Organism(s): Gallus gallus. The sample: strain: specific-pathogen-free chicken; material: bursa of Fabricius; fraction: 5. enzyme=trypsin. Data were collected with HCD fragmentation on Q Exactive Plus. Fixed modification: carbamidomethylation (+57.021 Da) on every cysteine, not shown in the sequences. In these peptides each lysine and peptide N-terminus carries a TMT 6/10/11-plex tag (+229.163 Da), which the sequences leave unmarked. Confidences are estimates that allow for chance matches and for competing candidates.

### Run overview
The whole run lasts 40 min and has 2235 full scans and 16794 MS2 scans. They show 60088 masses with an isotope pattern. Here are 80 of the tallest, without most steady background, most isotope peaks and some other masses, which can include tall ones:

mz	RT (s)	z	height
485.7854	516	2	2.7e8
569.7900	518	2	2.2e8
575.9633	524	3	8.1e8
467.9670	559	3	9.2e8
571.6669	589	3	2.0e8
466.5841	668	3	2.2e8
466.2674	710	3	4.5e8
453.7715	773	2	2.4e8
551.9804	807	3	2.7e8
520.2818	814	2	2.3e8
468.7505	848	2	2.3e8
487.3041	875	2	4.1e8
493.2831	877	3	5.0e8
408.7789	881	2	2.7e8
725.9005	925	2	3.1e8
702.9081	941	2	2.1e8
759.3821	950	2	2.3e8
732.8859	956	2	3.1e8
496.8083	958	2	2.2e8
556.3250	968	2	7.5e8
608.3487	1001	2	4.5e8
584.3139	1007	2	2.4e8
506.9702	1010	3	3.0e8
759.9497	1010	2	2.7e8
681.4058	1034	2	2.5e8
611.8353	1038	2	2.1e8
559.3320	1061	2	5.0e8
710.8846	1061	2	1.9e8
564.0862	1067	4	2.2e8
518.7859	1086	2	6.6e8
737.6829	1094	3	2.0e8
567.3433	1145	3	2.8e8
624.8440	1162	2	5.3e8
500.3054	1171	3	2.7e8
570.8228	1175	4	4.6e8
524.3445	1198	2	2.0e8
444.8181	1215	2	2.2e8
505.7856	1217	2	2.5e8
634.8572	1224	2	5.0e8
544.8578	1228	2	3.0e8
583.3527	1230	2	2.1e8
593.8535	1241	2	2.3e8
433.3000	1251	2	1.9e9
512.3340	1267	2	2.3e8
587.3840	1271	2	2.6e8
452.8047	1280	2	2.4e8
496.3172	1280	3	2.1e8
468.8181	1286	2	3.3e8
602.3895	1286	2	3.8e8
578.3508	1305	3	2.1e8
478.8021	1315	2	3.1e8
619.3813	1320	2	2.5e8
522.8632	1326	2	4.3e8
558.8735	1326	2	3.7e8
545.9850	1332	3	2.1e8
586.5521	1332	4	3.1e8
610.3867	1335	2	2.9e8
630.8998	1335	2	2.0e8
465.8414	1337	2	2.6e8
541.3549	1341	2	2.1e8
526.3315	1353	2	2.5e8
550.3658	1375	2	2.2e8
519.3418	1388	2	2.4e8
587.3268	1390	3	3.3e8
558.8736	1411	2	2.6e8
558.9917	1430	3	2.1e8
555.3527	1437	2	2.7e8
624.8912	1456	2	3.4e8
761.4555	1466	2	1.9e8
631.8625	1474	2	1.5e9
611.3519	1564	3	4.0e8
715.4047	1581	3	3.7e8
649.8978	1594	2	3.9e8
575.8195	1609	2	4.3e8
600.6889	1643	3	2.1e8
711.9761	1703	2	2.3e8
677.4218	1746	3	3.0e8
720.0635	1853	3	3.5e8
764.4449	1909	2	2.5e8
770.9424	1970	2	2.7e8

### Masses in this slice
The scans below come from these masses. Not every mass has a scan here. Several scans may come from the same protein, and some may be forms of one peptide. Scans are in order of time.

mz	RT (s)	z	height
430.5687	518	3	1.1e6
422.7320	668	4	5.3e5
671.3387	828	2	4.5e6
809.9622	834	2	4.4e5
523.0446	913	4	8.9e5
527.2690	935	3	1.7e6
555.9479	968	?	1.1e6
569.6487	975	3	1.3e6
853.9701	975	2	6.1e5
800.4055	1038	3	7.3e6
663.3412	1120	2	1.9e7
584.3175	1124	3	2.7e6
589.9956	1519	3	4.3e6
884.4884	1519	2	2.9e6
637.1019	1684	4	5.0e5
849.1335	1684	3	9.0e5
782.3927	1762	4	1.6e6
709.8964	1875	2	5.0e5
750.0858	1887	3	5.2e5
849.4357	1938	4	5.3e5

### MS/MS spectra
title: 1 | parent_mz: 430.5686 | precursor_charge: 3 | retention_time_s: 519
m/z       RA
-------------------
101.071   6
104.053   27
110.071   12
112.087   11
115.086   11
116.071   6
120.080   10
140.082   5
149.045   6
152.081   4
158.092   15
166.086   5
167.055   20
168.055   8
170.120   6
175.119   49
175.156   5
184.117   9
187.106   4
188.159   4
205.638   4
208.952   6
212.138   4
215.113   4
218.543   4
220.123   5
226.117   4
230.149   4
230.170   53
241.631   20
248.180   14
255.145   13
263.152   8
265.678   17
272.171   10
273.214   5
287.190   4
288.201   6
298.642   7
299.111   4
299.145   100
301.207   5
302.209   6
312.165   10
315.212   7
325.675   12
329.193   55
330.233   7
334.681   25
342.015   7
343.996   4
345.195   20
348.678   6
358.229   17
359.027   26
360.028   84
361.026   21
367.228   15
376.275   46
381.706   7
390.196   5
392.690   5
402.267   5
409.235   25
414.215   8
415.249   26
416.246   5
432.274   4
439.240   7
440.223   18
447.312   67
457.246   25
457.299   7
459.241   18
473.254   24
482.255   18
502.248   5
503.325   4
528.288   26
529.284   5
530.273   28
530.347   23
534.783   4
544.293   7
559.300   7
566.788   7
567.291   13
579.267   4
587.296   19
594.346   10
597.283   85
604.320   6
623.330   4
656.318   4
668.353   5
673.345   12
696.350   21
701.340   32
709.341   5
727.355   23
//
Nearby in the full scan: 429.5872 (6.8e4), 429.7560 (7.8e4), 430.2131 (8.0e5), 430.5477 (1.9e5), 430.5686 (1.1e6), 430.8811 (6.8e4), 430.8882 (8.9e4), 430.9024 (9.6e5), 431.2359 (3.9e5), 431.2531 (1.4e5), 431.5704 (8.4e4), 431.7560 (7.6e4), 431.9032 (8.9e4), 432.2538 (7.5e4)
Fragment assignments: 104.05 (imm M) | 110.07 (imm H) | 184.12 (b1++) | 230.17 (tag ion) | 241.63 (b2++) | 299.15 (b3++) | 348.68 (b4++) | 367.23 (b1) | 376.28 (y1) | 409.24 (prec-CH4SO+++) | 447.31 (y2) | 482.26 (b2) | 530.35 (y3-CH4SO) | 579.27 (b3-H2O) | 594.35 (y3) | 597.28 (b3) | 668.35 (a4) | 696.35 (b4)
Proposed peptides:
1. HDDVM[Oxidation]AK - near certain
Source protein: 26S proteasome non-ATPase regulatory subunit 1 (PSMD1, Q5F418)

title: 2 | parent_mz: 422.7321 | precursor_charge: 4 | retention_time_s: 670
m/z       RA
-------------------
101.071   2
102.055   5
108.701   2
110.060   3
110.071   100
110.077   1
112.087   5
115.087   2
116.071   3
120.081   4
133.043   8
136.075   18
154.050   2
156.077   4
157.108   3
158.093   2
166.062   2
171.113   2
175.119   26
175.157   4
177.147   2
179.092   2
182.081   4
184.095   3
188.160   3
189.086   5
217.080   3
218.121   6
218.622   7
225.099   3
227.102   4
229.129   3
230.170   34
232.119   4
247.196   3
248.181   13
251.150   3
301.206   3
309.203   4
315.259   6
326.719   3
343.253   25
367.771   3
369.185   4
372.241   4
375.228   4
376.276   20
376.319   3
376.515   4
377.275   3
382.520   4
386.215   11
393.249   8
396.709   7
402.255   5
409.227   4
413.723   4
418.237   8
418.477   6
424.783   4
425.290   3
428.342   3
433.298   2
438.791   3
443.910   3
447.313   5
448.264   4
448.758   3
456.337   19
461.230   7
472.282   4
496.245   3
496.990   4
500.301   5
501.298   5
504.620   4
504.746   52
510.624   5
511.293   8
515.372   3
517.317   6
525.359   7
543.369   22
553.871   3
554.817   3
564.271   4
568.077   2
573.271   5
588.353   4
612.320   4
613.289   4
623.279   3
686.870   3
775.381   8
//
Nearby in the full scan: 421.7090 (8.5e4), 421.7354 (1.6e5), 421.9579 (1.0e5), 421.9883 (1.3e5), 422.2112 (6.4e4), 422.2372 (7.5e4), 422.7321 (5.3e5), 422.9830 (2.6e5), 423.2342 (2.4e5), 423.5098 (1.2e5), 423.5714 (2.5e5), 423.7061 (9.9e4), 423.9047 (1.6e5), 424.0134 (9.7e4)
Fragment assignments: 102.06 (imm E) | 110.07 (imm H) | 112.09 (imm R-NH3) | 136.08 (imm Y) | 157.11 (y1-H2O) | 158.09 (y1-NH3) | 175.12 (y1) | 189.09 (int(SE-CO)) | 217.08 (int(SE)) | 225.10 (int(SH)) | 230.17 (tag ion) | 315.26 (a1) | 343.25 (b1) | 369.19 (y3-NH3) | 375.23 (b5-H2O++) | 382.52 (y9+++) | 386.22 (y3) | 396.71 (y6++) | 418.48 (prec-NH3++++) | 428.34 (a2) | 448.76 (b6++) | 456.34 (b2) | 461.23 (y7++) | 504.75 (y8++) | 515.37 (a3) | 525.36 (b3-H2O) | 543.37 (b3) | 564.27 (y9-H2O++) | 573.27 (y9++) | 612.32 (y5-NH3) | 775.38 (y6-NH3)
Proposed peptides:
1. LLSHSEYSRPNR - near certain
Source protein: WD repeat-containing protein 20 (WDR20, A0A8V0YZW7)

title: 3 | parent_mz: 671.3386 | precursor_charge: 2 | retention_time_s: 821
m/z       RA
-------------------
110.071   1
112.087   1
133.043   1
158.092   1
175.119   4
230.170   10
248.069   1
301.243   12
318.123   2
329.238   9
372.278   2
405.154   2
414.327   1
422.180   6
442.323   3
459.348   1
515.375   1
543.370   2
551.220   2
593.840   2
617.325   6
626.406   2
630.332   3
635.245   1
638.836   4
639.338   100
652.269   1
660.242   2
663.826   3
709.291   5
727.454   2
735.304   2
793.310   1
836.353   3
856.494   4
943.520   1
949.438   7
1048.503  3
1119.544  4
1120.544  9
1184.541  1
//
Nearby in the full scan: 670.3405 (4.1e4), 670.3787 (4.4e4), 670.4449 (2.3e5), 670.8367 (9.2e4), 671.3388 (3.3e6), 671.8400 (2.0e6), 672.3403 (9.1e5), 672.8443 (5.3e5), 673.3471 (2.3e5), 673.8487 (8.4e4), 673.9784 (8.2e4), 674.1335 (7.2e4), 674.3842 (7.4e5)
Fragment assignments: 112.09 (imm R-NH3) | 133.04 (imm C(cam)) | 158.09 (y1-NH3) | 175.12 (y1) | 230.17 (tag ion) | 301.24 (a1) | 318.12 (y2-NH3) | 329.24 (b1) | 405.15 (y3-NH3) | 414.33 (a2) | 422.18 (y3) | 442.32 (b2) | 515.38 (a3) | 543.37 (b3) | 551.22 (y4) | 626.41 (b4-CH4SO) | 635.25 (y5-NH3) | 639.34 (prec-CH4SO++) | 652.27 (y5) | 727.45 (b5-CH4SO) | 735.30 (y6-CH4SO) | 836.35 (y7-CH4SO) | 856.49 (b6-CH4SO) | 949.44 (y8-CH4SO)
Proposed peptides:
1. VLTM[Oxidation]TESCR - near certain
Source protein: 26S proteasome non-ATPase regulatory subunit 1 (PSMD1, Q5F418)

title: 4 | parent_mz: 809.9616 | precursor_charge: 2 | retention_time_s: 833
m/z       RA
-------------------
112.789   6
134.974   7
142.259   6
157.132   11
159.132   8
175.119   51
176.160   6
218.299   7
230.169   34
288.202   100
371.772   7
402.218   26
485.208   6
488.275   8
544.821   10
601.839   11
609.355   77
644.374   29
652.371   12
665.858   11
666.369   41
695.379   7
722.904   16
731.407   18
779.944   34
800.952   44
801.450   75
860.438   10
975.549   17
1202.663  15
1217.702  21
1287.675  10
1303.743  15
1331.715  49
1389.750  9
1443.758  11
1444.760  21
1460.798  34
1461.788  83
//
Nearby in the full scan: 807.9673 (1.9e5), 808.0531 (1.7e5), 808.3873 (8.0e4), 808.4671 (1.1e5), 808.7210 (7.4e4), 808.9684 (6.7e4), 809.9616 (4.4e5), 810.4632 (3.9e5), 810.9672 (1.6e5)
Fragment assignments: 175.12 (y1) | 230.17 (tag ion) | 288.20 (y2) | 402.22 (b2) | 488.28 (b5++) | 544.82 (b6++) | 601.84 (b7++) | 609.36 (y8++) | 644.37 (y5) | 666.37 (b8++) | 722.90 (b9++) | 800.95 (prec-H2O++) | 801.45 (prec-NH3++) | 860.44 (y7) | 975.55 (b5) | 1202.66 (b7) | 1217.70 (y8) | 1331.72 (b8)
Proposed peptides:
1. GDKSEINEIR - near certain
Source protein: peptidylprolyl isomerase (PPIG, A0A8V0ZU13)

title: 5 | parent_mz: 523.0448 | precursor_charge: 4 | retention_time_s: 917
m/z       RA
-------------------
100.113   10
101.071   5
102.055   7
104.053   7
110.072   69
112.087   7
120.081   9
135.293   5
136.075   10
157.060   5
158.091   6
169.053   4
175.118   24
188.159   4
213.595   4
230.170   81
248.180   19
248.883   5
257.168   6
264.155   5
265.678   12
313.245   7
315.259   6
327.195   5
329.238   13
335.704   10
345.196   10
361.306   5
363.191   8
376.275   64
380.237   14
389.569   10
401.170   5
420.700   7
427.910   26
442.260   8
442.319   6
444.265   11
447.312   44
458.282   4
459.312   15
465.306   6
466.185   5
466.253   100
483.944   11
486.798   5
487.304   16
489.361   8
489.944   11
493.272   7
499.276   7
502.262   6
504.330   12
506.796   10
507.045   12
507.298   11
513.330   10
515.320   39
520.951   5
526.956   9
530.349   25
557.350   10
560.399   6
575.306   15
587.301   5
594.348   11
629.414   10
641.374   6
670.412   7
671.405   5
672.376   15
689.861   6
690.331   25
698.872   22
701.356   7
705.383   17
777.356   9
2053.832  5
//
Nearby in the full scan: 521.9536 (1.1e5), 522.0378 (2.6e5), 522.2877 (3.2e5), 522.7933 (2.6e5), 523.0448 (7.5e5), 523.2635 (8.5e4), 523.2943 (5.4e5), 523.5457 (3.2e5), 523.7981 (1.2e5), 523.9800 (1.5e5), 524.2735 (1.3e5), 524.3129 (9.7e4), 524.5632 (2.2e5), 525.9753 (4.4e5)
Relative to scan 1, this peptide measures about 799.47 Da heavier. The peaks in common include that scan's y1, y2 and y3. Moved by the same mass, divided by the ion's charge: that scan's b3++ to 698.87 (b8++ here).
Fragment assignments: 104.05 (imm M) | 110.07 (imm H) | 230.17 (tag ion) | 329.24 (b1) | 376.28 (y1) | 389.57 (b6+++) | 427.91 (b7+++) | 442.32 (b2) | 447.31 (y2) | 466.25 (b8+++) | 499.28 (b9+++) | 507.05 (prec-CH4SO++++) | 507.30 (prec-CH4SO++++ 13C) | 515.32 (b5++) | 530.35 (y3-CH4SO) | 557.35 (b3) | 594.35 (y3) | 629.41 (y4-CH4SO) | 672.38 (b4) | 698.87 (b8++)
Proposed peptides:
1. VIN[Deamidated]DKHDDVM[Oxidation]AK - near certain
Source protein: 26S proteasome non-ATPase regulatory subunit 1 (PSMD1, Q5F418)

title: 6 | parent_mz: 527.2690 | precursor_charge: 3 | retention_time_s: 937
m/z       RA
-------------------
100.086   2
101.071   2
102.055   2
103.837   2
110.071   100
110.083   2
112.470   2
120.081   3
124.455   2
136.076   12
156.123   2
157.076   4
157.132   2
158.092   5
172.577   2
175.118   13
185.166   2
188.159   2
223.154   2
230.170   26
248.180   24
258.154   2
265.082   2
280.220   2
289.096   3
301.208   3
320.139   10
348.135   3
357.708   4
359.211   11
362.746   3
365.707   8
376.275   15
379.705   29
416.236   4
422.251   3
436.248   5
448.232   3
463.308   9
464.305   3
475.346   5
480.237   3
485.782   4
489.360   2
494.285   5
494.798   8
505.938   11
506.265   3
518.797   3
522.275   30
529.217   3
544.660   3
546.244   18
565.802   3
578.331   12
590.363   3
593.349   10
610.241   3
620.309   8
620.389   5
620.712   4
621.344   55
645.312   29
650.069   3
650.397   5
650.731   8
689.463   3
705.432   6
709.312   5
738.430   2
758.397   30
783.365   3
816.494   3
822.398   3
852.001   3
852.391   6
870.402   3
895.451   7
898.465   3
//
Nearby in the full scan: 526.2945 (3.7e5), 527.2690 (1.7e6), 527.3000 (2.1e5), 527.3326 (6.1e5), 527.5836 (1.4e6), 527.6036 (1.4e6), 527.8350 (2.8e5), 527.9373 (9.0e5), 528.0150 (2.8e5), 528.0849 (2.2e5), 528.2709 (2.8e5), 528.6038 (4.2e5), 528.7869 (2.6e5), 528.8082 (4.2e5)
Fragment assignments: 101.07 (imm Q) | 102.06 (imm E) | 110.07 (imm H) | 136.08 (imm Y) | 158.09 (y1-NH3) | 175.12 (y1) | 230.17 (tag ion) | 258.15 (y2-CH4SO) | 289.10 (int(CQ)) | 359.21 (b1) | 379.71 (b4++) | 436.25 (b5++) | 448.23 (y7-CH4SO++) | 480.24 (y7++) | 485.78 (b6++) | 494.29 (a2) | 505.94 (prec-CH4SO+++) | 522.28 (b2) | 546.24 (y4-CH4SO) | 565.80 (b7++) | 593.35 (a3) | 610.24 (y4) | 621.34 (b3) | 645.31 (y5-CH4SO) | 709.31 (y5) | 758.40 (b4) | 822.40 (y6) | 895.45 (y7-CH4SO)
Proposed peptides:
1. EYVHLVCQM[Oxidation]R - near certain
Source protein: HECT-type E3 ubiquitin transferase (LOC100859273, A0A8V0X7N6)

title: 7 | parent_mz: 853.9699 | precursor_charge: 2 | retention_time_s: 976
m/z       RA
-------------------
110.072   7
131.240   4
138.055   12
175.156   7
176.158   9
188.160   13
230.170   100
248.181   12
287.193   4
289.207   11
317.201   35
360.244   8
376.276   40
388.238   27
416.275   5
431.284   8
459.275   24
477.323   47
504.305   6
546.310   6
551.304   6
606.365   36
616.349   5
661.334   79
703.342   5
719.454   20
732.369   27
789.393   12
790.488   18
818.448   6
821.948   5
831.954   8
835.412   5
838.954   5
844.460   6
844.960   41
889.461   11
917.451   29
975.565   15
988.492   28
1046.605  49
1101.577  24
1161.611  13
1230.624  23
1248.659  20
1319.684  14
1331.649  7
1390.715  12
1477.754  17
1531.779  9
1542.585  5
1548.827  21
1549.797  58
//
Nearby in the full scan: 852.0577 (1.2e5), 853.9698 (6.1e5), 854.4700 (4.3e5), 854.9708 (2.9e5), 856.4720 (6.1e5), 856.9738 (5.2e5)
Fragment assignments: 230.17 (tag ion) | 289.21 (a1) | 317.20 (b1) | 360.24 (a2) | 376.28 (y1) | 388.24 (b2) | 431.28 (a3) | 459.28 (b3) | 477.32 (y2) | 546.31 (b4) | 606.37 (y3) | 661.33 (b5) | 719.45 (y4) | 732.37 (b6) | 789.39 (b7) | 790.49 (y5) | 844.96 (prec-H2O++) | 889.46 (a8) | 917.45 (b8) | 975.57 (y7) | 988.49 (b9) | 1046.61 (y8) | 1101.58 (b10) | 1161.61 (y9) | 1230.62 (b11) | 1248.66 (y10) | 1319.68 (y11) | 1331.65 (b12) | 1390.72 (y12)
Proposed peptides:
1. SAASDAGQALETK - near certain
Source protein: RING-type E3 ubiquitin transferase (RNF213, A0A8V1ALH0)

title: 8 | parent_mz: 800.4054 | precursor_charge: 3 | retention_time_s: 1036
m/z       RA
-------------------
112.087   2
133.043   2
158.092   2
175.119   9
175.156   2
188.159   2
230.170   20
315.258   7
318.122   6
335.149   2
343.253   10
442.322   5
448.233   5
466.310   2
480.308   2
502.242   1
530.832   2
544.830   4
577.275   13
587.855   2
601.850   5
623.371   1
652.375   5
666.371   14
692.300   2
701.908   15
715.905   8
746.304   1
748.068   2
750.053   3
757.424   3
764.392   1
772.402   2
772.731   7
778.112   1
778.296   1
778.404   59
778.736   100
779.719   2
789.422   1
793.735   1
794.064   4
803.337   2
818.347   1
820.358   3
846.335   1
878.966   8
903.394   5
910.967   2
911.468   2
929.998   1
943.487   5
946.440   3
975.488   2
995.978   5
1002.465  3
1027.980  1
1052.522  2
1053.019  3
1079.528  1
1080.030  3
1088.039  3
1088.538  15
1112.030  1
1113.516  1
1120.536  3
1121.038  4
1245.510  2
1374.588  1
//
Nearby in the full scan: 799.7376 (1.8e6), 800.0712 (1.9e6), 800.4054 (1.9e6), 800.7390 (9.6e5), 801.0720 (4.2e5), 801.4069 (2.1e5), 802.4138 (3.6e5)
Fragment assignments: 112.09 (imm R-NH3) | 133.04 (imm C(cam)) | 158.09 (y1-NH3) | 175.12 (y1) | 230.17 (tag ion) | 315.26 (a1) | 318.12 (y2-NH3) | 335.15 (y2) | 343.25 (b1) | 442.32 (b2) | 448.23 (y3) | 480.31 (b4++) | 544.83 (b5++) | 577.28 (y4) | 601.85 (b6++) | 666.37 (b7++) | 692.30 (y5) | 715.91 (b8++) | 778.40 (prec-CH4SO+++) | 778.74 (prec-CH4SO+++ 13C) | 789.42 (b9++) | 793.74 (prec-H2O+++) | 794.06 (prec-NH3+++) | 803.34 (y6-NH3) | 820.36 (y6) | 903.39 (y7-CH4SO) | 910.97 (b11++) | 911.47 (b11++ 13C) | 975.49 (b12++) | 995.98 (y14-CH4SO++) | 1002.47 (y8-CH4SO) | 1027.98 (y14++) | 1374.59 (y11-CH4SO)
Proposed peptides:
1. IVCKENEVM[Oxidation]QDEICR at M+2 - near certain
Source protein: Microfibril associated protein 5 (MFAP5, A0A8V0ZJH0)

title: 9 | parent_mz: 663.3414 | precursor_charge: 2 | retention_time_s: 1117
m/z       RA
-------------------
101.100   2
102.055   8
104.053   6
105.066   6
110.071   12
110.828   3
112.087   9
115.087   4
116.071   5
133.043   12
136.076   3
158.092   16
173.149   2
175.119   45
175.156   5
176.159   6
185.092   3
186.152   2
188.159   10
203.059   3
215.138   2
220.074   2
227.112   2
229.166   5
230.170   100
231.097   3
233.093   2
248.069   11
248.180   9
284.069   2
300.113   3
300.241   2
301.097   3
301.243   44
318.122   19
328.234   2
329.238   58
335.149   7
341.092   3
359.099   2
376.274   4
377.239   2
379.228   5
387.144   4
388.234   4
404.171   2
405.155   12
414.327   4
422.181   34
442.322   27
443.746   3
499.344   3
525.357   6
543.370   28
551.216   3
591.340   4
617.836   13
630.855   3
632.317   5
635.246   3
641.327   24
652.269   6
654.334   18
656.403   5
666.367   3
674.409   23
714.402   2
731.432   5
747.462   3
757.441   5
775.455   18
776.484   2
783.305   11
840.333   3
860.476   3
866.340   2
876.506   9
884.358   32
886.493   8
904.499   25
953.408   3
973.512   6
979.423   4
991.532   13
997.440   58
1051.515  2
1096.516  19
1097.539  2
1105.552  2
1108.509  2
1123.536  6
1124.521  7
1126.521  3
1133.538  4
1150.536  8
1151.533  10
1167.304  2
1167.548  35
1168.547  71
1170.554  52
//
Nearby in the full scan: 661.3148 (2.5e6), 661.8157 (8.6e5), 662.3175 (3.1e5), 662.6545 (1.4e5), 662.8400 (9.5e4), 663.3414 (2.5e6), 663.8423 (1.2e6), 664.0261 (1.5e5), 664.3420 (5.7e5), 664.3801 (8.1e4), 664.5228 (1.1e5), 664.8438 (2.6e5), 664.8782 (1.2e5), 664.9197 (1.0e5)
Against scan 3, this peptide measures about 15.99 Da lighter. The peaks in common include scan 3's b1, b2, b3, y1, y3 and y5.
Fragment assignments: 102.06 (imm E) | 104.05 (imm M) | 112.09 (imm R-NH3) | 133.04 (imm C(cam)) | 158.09 (y1-NH3) | 175.12 (y1) | 215.14 (int(LT)) | 220.07 (int(SC-CO)) | 230.17 (tag ion) | 231.10 (int(TE)) | 233.09 (int(TM)) | 248.07 (int(SC)) | 301.24 (a1) | 318.12 (y2-NH3) | 329.24 (b1) | 335.15 (y2) | 404.17 (y3-H2O) | 405.16 (y3-NH3) | 414.33 (a2) | 422.18 (y3) | 442.32 (b2) | 525.36 (b3-H2O) | 543.37 (b3) | 635.25 (y5-NH3) | 652.27 (y5) | 654.33 (prec-H2O++) | 656.40 (b4-H2O) | 674.41 (b4) | 747.46 (a5) | 757.44 (b5-H2O) | 775.46 (b5) | 783.31 (y6) | 866.34 (y7-H2O) | 876.51 (a6) | 884.36 (y7) | 886.49 (b6-H2O) | 904.50 (b6) | 973.51 (b7-H2O) | 979.42 (y8-H2O) | 991.53 (b7) | 997.44 (y8)
Proposed peptides:
1. VLTMTESCR - near certain
Source protein: 26S proteasome non-ATPase regulatory subunit 1 (PSMD1, Q5F418)

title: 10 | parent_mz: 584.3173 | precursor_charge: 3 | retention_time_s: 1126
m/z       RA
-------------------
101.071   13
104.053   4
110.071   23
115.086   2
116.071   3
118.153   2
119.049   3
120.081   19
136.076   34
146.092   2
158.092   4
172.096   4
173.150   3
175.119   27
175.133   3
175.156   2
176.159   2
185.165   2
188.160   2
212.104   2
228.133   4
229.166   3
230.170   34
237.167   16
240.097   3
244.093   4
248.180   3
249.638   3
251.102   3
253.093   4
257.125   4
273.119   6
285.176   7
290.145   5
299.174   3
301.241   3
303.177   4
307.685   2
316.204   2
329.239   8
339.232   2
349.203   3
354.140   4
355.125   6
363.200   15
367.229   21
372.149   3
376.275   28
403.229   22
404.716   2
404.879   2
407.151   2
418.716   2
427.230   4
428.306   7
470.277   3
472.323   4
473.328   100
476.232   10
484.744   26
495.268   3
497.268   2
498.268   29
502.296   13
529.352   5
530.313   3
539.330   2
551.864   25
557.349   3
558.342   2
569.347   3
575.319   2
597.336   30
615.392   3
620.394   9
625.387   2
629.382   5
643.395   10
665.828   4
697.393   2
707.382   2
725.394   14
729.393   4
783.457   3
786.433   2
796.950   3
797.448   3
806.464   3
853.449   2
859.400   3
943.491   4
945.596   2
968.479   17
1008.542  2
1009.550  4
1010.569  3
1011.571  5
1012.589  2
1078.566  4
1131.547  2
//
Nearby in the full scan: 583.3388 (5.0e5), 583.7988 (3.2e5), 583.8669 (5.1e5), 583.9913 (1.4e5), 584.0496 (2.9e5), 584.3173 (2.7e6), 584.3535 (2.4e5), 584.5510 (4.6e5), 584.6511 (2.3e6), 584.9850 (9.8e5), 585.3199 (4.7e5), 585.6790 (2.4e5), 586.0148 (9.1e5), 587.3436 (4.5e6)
Fragment assignments: 101.07 (imm Q) | 104.05 (imm M) | 110.07 (imm H) | 120.08 (imm F) | 136.08 (imm Y) | 228.13 (int(VQ)) | 230.17 (tag ion) | 237.17 (y2++) | 244.09 (int(QD)) | 249.64 (b2++) | 257.13 (int(QQ)) | 299.17 (b3++) | 339.23 (a1) | 363.20 (b4++) | 367.23 (b1) | 372.15 (int(QQD)) | 376.28 (y1) | 418.72 (b5-NH3++) | 427.23 (b5++) | 470.28 (a2) | 473.33 (y2) | 476.23 (b6-NH3++) | 484.74 (b6++) | 498.27 (b2) | 569.35 (a3) | 597.34 (b3) | 620.39 (y3) | 707.38 (b4-H2O) | 725.39 (b4) | 783.46 (y4) | 853.45 (b5) | 968.48 (b6) | 1008.54 (y6-H2O) | 1131.55 (b7)
Proposed peptides:
1. HMVQQDYFPK - near certain
Source protein: Ran GTPase-activating protein 1 (RCJMB04_19c24, Q5ZJD2)

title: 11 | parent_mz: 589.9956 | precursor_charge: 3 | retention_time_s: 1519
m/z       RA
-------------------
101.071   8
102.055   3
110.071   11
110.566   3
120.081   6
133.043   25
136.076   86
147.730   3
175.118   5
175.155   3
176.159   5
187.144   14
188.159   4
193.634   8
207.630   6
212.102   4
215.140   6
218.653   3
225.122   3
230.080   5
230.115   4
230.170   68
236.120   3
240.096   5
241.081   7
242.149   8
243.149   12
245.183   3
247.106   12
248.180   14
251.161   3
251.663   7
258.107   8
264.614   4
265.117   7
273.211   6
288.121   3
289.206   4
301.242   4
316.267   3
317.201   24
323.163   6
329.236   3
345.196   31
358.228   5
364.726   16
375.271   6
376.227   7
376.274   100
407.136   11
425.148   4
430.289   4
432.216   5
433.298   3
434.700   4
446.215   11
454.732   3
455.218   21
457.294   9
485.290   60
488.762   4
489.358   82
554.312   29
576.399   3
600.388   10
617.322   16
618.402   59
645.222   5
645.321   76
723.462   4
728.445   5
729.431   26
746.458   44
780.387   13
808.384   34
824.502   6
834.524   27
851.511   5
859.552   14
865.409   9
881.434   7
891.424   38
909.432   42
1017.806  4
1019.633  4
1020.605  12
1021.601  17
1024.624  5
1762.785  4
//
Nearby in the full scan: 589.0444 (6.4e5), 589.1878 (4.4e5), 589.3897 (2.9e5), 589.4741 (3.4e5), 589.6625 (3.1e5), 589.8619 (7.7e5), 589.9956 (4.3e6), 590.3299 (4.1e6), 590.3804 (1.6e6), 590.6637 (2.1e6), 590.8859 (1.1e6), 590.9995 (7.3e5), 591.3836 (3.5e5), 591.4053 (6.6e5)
Fragment assignments: 101.07 (imm Q) | 102.06 (imm E) | 133.04 (imm C(cam)) | 136.08 (imm Y) | 187.14 (int(TL-CO)) | 215.14 (int(TL)) | 230.17 (tag ion) | 240.10 (int(QE-H2O)) | 242.15 (int(LQ)) | 245.18 (y2++) | 247.11 (int(YT-H2O)) | 258.11 (int(QE)) | 265.12 (int(YT)) | 289.21 (a1) | 317.20 (b1) | 364.73 (y4-H2O++) | 376.27 (y1) | 407.14 (int(CYT-H2O)) | 425.15 (int(CYT)) | 457.29 (a3) | 485.29 (b3) | 489.36 (y2) | 600.39 (y3-H2O) | 617.32 (a4) | 618.40 (y3) | 645.32 (b4) | 728.45 (y4-H2O) | 729.43 (y4-NH3) | 746.46 (y4) | 780.39 (a5) | 808.38 (b5) | 881.43 (a6) | 891.42 (b6-H2O) | 909.43 (b6)
Proposed peptides:
1. SPACYTLQELK - near certain
Source protein: Ran GTPase-activating protein 1 (RCJMB04_19c24, Q5ZJD2)

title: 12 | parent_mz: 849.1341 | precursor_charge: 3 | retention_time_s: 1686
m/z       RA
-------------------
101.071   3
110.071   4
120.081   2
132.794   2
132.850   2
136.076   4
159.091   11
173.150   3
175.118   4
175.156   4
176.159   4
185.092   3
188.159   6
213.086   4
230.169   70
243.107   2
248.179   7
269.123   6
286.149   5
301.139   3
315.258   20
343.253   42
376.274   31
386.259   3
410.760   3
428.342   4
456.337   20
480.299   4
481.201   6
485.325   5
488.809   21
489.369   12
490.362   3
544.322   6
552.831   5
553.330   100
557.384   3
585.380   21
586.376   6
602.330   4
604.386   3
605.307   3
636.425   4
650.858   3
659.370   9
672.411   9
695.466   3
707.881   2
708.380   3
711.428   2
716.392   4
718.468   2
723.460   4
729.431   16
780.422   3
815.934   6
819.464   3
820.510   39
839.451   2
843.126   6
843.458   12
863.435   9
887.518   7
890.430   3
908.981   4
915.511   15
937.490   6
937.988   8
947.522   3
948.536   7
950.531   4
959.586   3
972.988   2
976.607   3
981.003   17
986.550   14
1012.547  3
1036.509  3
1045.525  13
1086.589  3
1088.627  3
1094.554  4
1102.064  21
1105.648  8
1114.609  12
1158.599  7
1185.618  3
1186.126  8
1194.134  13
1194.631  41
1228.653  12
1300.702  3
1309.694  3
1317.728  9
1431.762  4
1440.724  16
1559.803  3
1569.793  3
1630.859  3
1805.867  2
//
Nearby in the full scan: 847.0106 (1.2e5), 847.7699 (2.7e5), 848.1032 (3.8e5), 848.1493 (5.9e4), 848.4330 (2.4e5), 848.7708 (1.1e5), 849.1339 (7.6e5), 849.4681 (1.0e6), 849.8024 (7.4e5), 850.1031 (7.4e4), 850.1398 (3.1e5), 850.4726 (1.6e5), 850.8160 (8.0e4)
Fragment assignments: 101.07 (imm Q) | 120.08 (imm F) | 159.09 (imm W) | 185.09 (int(PS)) | 213.09 (int(PD)) | 230.17 (tag ion) | 243.11 (int(QN)) | 286.15 (int(ER)) | 315.26 (a1) | 343.25 (b1) | 376.27 (y1) | 410.76 (y5++) | 428.34 (a2) | 456.34 (b2) | 480.30 (y6-NH3++) | 488.81 (y6++) | 544.32 (y7-H2O++) | 553.33 (y7++) | 557.38 (a3) | 585.38 (b3) | 602.33 (y8-NH3++) | 636.43 (y3) | 650.86 (y9-NH3++) | 659.37 (y9++) | 672.41 (b4) | 707.88 (y10-NH3++) | 708.38 (y10-NH3++ 13C) | 711.43 (b5-H2O) | 716.39 (y10++) | 723.46 (y4) | 729.43 (b5) | 780.42 (y11++) | 815.93 (y12++) | 820.51 (y5) | 843.13 (prec-H2O+++) | 843.46 (prec-NH3+++) | 863.44 (b13++) | 887.52 (a6) | 908.98 (y13++) | 915.51 (b6) | 937.49 (y14++) | 937.99 (y14++ 13C) | 959.59 (y6-NH3) | 976.61 (y6) | 981.00 (y15++) | 986.55 (b7) | 1036.51 (y16-H2O++) | 1045.53 (y16++) | 1088.63 (y7-NH3) | 1102.06 (y17++) | 1105.65 (y7) | 1114.61 (b8) | 1228.65 (b9) | 1300.70 (y9-NH3) | 1317.73 (y9) | 1431.76 (y10) | 1440.72 (b11) | 1630.86 (y12)
Proposed peptides:
1. LIESGWAQNPDERPSFLK - near certain
Source protein: Receptor-interacting serine/threonine-protein kinase 2 (RIPK2, Q5ZJT6)

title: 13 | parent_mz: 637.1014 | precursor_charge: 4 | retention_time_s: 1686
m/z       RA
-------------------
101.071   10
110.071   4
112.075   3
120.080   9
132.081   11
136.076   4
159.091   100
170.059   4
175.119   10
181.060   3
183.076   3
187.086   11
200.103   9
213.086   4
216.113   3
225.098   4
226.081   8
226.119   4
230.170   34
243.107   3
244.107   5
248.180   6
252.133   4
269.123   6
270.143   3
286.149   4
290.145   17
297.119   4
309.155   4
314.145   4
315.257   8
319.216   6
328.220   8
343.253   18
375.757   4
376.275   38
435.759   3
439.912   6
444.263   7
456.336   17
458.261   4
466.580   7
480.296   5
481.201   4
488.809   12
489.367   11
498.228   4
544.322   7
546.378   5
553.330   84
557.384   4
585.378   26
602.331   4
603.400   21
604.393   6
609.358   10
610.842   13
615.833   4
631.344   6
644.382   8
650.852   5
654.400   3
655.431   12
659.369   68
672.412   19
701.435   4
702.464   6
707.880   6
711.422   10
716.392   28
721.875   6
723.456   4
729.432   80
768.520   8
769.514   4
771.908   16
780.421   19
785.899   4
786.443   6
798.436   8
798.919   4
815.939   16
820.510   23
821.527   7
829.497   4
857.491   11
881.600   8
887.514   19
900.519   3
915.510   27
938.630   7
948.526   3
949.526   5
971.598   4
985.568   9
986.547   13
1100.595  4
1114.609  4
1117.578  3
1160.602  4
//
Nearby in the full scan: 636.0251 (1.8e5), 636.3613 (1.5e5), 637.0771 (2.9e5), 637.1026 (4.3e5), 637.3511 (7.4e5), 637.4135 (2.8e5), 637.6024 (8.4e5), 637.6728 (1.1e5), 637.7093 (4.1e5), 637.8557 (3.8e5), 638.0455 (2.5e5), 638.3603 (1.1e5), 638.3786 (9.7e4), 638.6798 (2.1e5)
Same neutral mass as scan 12, in a different charge state and at about the same time. Recurring here: that scan's y4, y5, y6++, y7++, y9++, y10++, y11++ and y12++.
Fragment assignments: 101.07 (imm Q) | 120.08 (imm F) | 159.09 (imm W) | 200.10 (int(AQ)) | 213.09 (int(PD)) | 216.11 (int(GW-CO)) | 230.17 (tag ion) | 243.11 (int(QN)) | 244.11 (int(GW)) | 286.15 (int(ER)) | 314.15 (int(AQN)) | 315.26 (a1) | 343.25 (b1) | 376.28 (y1) | 439.91 (y9+++) | 456.34 (b2) | 480.30 (y6-NH3++) | 488.81 (y6++) | 498.23 (int(PDER)) | 544.32 (y7-H2O++) | 553.33 (y7++) | 557.38 (a3) | 585.38 (b3) | 602.33 (y8-NH3++) | 610.84 (y8++) | 650.85 (y9-NH3++) | 654.40 (b4-H2O) | 659.37 (y9++) | 672.41 (b4) | 701.44 (a5) | 707.88 (y10-NH3++) | 711.42 (b5-H2O) | 716.39 (y10++) | 723.46 (y4) | 729.43 (b5) | 771.91 (y11-NH3++) | 780.42 (y11++) | 815.94 (y12++) | 820.51 (y5) | 887.51 (a6) | 915.51 (b6) | 986.55 (b7) | 1114.61 (b8)
Proposed peptides:
1. LIESGWAQNPDERPSFLK - near certain
Source protein: Receptor-interacting serine/threonine-protein kinase 2 (RIPK2, Q5ZJT6)

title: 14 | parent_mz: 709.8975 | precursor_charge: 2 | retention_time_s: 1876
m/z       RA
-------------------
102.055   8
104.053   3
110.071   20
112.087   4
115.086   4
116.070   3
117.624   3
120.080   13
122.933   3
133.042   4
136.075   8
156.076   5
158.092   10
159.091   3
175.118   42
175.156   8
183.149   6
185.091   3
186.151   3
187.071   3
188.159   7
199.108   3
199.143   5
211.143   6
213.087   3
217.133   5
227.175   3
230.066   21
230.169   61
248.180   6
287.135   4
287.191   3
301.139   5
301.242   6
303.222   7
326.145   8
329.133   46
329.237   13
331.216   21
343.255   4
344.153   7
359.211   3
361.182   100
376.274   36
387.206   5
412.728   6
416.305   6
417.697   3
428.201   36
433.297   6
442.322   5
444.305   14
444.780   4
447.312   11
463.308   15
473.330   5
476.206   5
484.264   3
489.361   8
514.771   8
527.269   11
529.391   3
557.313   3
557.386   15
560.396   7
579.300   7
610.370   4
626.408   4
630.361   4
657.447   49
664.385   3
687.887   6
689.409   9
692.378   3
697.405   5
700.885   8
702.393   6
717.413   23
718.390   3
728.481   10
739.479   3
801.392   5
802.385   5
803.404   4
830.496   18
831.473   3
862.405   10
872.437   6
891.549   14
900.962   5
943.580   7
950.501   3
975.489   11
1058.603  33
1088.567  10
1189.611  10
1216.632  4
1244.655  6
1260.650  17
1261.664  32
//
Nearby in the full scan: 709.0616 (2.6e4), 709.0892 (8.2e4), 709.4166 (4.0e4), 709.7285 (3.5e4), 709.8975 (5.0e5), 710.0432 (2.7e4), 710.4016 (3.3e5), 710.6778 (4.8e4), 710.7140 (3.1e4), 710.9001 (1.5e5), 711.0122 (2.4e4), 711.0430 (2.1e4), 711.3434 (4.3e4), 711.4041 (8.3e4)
Fragment assignments: 102.06 (imm E) | 112.09 (imm R-NH3) | 133.04 (imm C(cam)) | 158.09 (y1-NH3) | 175.12 (y1) | 230.17 (tag ion) | 287.14 (y2-NH3) | 303.22 (a1) | 331.22 (b1) | 344.15 (y3-NH3) | 361.18 (y3) | 387.21 (int(LLC)) | 416.31 (a2) | 476.21 (y4) | 529.39 (a3) | 557.39 (b3) | 700.89 (prec-H2O++) | 717.41 (b4) | 830.50 (b5) | 862.41 (y7) | 943.58 (b6) | 975.49 (y8) | 1058.60 (b7) | 1088.57 (y9)
Proposed peptides:
1. TLLCLLDGER - near certain
Source protein: RING-type E3 ubiquitin transferase (RNF213, A0A8V1ALH0)

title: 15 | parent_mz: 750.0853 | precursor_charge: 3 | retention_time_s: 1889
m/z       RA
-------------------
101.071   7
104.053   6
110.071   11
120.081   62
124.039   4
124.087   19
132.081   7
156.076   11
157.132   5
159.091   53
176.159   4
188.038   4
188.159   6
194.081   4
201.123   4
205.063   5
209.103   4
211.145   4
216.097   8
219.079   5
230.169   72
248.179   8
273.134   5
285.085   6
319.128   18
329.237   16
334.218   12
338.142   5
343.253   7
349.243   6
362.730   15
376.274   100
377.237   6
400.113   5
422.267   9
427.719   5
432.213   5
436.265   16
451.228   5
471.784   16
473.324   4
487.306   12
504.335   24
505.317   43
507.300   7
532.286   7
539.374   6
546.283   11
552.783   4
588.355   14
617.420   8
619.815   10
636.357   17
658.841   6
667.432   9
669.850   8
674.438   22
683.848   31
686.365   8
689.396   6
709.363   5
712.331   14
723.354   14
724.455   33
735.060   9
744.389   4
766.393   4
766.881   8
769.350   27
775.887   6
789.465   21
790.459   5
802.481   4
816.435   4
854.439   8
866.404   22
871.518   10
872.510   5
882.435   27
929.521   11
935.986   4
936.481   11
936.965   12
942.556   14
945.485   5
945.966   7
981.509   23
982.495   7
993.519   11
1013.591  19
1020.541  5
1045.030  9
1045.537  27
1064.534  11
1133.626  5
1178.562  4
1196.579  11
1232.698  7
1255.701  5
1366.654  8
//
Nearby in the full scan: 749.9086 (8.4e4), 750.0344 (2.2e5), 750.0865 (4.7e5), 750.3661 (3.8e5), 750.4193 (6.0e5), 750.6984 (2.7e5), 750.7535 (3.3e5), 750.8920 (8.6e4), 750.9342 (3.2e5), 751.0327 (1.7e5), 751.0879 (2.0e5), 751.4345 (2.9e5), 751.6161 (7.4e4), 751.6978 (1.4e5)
Fragment assignments: 101.07 (imm Q) | 104.05 (imm M) | 120.08 (imm F) | 230.17 (tag ion) | 329.24 (b1) | 376.27 (y1) | 487.31 (y2-NH3) | 504.34 (y2) | 539.37 (b3) | 552.78 (y8-H2O++) | 617.42 (y3) | 667.43 (b4) | 674.44 (y4) | 724.46 (b5) | 789.47 (y5) | 871.52 (b6) | 929.52 (y7-CH4SO) | 942.56 (b7) | 993.52 (y7) | 1013.59 (b8)
Proposed peptides:
1. VPLQGFAALEGM[Oxidation]N[Deamidated]GIQK - very likely
Source protein: HECT-type E3 ubiquitin transferase (LOC100859273, A0A8V0X7N6)

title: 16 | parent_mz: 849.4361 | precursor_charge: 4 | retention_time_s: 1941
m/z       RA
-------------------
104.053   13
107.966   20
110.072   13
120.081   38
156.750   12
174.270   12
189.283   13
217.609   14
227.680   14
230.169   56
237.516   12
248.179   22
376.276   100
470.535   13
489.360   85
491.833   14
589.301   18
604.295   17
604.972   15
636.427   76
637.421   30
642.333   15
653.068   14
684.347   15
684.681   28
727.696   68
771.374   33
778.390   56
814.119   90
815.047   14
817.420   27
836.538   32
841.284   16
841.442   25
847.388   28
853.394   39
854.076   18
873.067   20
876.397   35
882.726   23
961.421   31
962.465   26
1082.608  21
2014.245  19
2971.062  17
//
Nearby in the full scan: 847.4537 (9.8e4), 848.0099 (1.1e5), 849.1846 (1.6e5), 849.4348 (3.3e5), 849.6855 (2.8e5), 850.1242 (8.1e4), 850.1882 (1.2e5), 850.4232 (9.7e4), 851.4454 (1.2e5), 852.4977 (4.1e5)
Fragment assignments: 104.05 (imm M) | 110.07 (imm H) | 120.08 (imm F) | 230.17 (tag ion) | 376.28 (y1) | 489.36 (y2) | 589.30 (b3) | 604.30 (b11+++) | 636.43 (y3) | 684.68 (b13+++) | 727.70 (b14+++) | 771.37 (b15+++) | 815.05 (b16+++) | 836.54 (y5) | 847.39 (b5) | 853.39 (b17+++) | 961.42 (b6) | 1082.61 (y7)
Proposed peptides:
1. TEEEENPEHKEIQEMMDSLFLK at M+1 - near certain
Source protein: U3 small nucleolar ribonucleoprotein protein MPP10 (MPHOSPH10, A0A8V0ZUM7)

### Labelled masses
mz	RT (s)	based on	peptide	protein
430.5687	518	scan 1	HDDVM[Oxidation]AK	PSMD1
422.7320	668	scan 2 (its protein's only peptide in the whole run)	LLSHSEYSRPNR	WDR20 (rests on one peptide)
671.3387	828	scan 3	VLTM[Oxidation]TESCR	PSMD1
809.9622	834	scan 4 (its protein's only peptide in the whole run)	GDKSEINEIR	PPIG (rests on one peptide)
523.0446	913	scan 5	VIN[Deamidated]DKHDDVM[Oxidation]AK	PSMD1
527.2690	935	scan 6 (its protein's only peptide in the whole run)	EYVHLVCQM[Oxidation]R	HECT-type E3 ubiquitin transferase (A0A8V0X7N6) (rests on one peptide)
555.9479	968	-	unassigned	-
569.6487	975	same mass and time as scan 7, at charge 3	SAASDAGQALETK	RNF213
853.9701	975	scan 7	SAASDAGQALETK	RNF213
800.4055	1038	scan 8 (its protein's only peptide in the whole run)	IVCKENEVM[Oxidation]QDEICR at M+2	MFAP5 (rests on one peptide)
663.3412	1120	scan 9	VLTMTESCR	PSMD1
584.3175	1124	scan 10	HMVQQDYFPK	Ran GTPase-activating protein 1 (Q5ZJD2)
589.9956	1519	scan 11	SPACYTLQELK	Ran GTPase-activating protein 1 (Q5ZJD2)
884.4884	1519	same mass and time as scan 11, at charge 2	SPACYTLQELK	Ran GTPase-activating protein 1 (Q5ZJD2)
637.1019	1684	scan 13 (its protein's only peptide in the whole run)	LIESGWAQNPDERPSFLK	RIPK2 (rests on one peptide)
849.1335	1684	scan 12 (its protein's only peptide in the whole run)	LIESGWAQNPDERPSFLK	RIPK2 (rests on one peptide)
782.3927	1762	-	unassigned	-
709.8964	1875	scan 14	TLLCLLDGER	RNF213
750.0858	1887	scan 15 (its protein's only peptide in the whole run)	VPLQGFAALEGM[Oxidation]N[Deamidated]GIQK	HECT-type E3 ubiquitin transferase (A0A8V0X7N6) (rests on one peptide)
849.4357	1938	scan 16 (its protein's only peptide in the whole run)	TEEEENPEHKEIQEMMDSLFLK at M+1	MPHOSPH10 (rests on one peptide)

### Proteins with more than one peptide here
- Scans 1, 3, 5 and 9: 3 peptides of 26S proteasome non-ATPase regulatory subunit 1 (PSMD1, Q5F418). These scans cover residues 716-727 and 893-901 of its 955 residues.
- Scans 6 and 15: 2 peptides of HECT-type E3 ubiquitin transferase (LOC100859273, A0A8V0X7N6). These scans cover residues 495-504 and 596-612 of its 664 residues.
- Scans 7 and 14: 2 peptides of RING-type E3 ubiquitin transferase (RNF213, A0A8V1ALH0). These scans cover residues 301-313 and 886-895 of its 5223 residues.
- Scans 10 and 11: 2 peptides of Ran GTPase-activating protein 1 (RCJMB04_19c24, Q5ZJD2). These scans cover residues 138-148 and 537-546 of its 580 residues.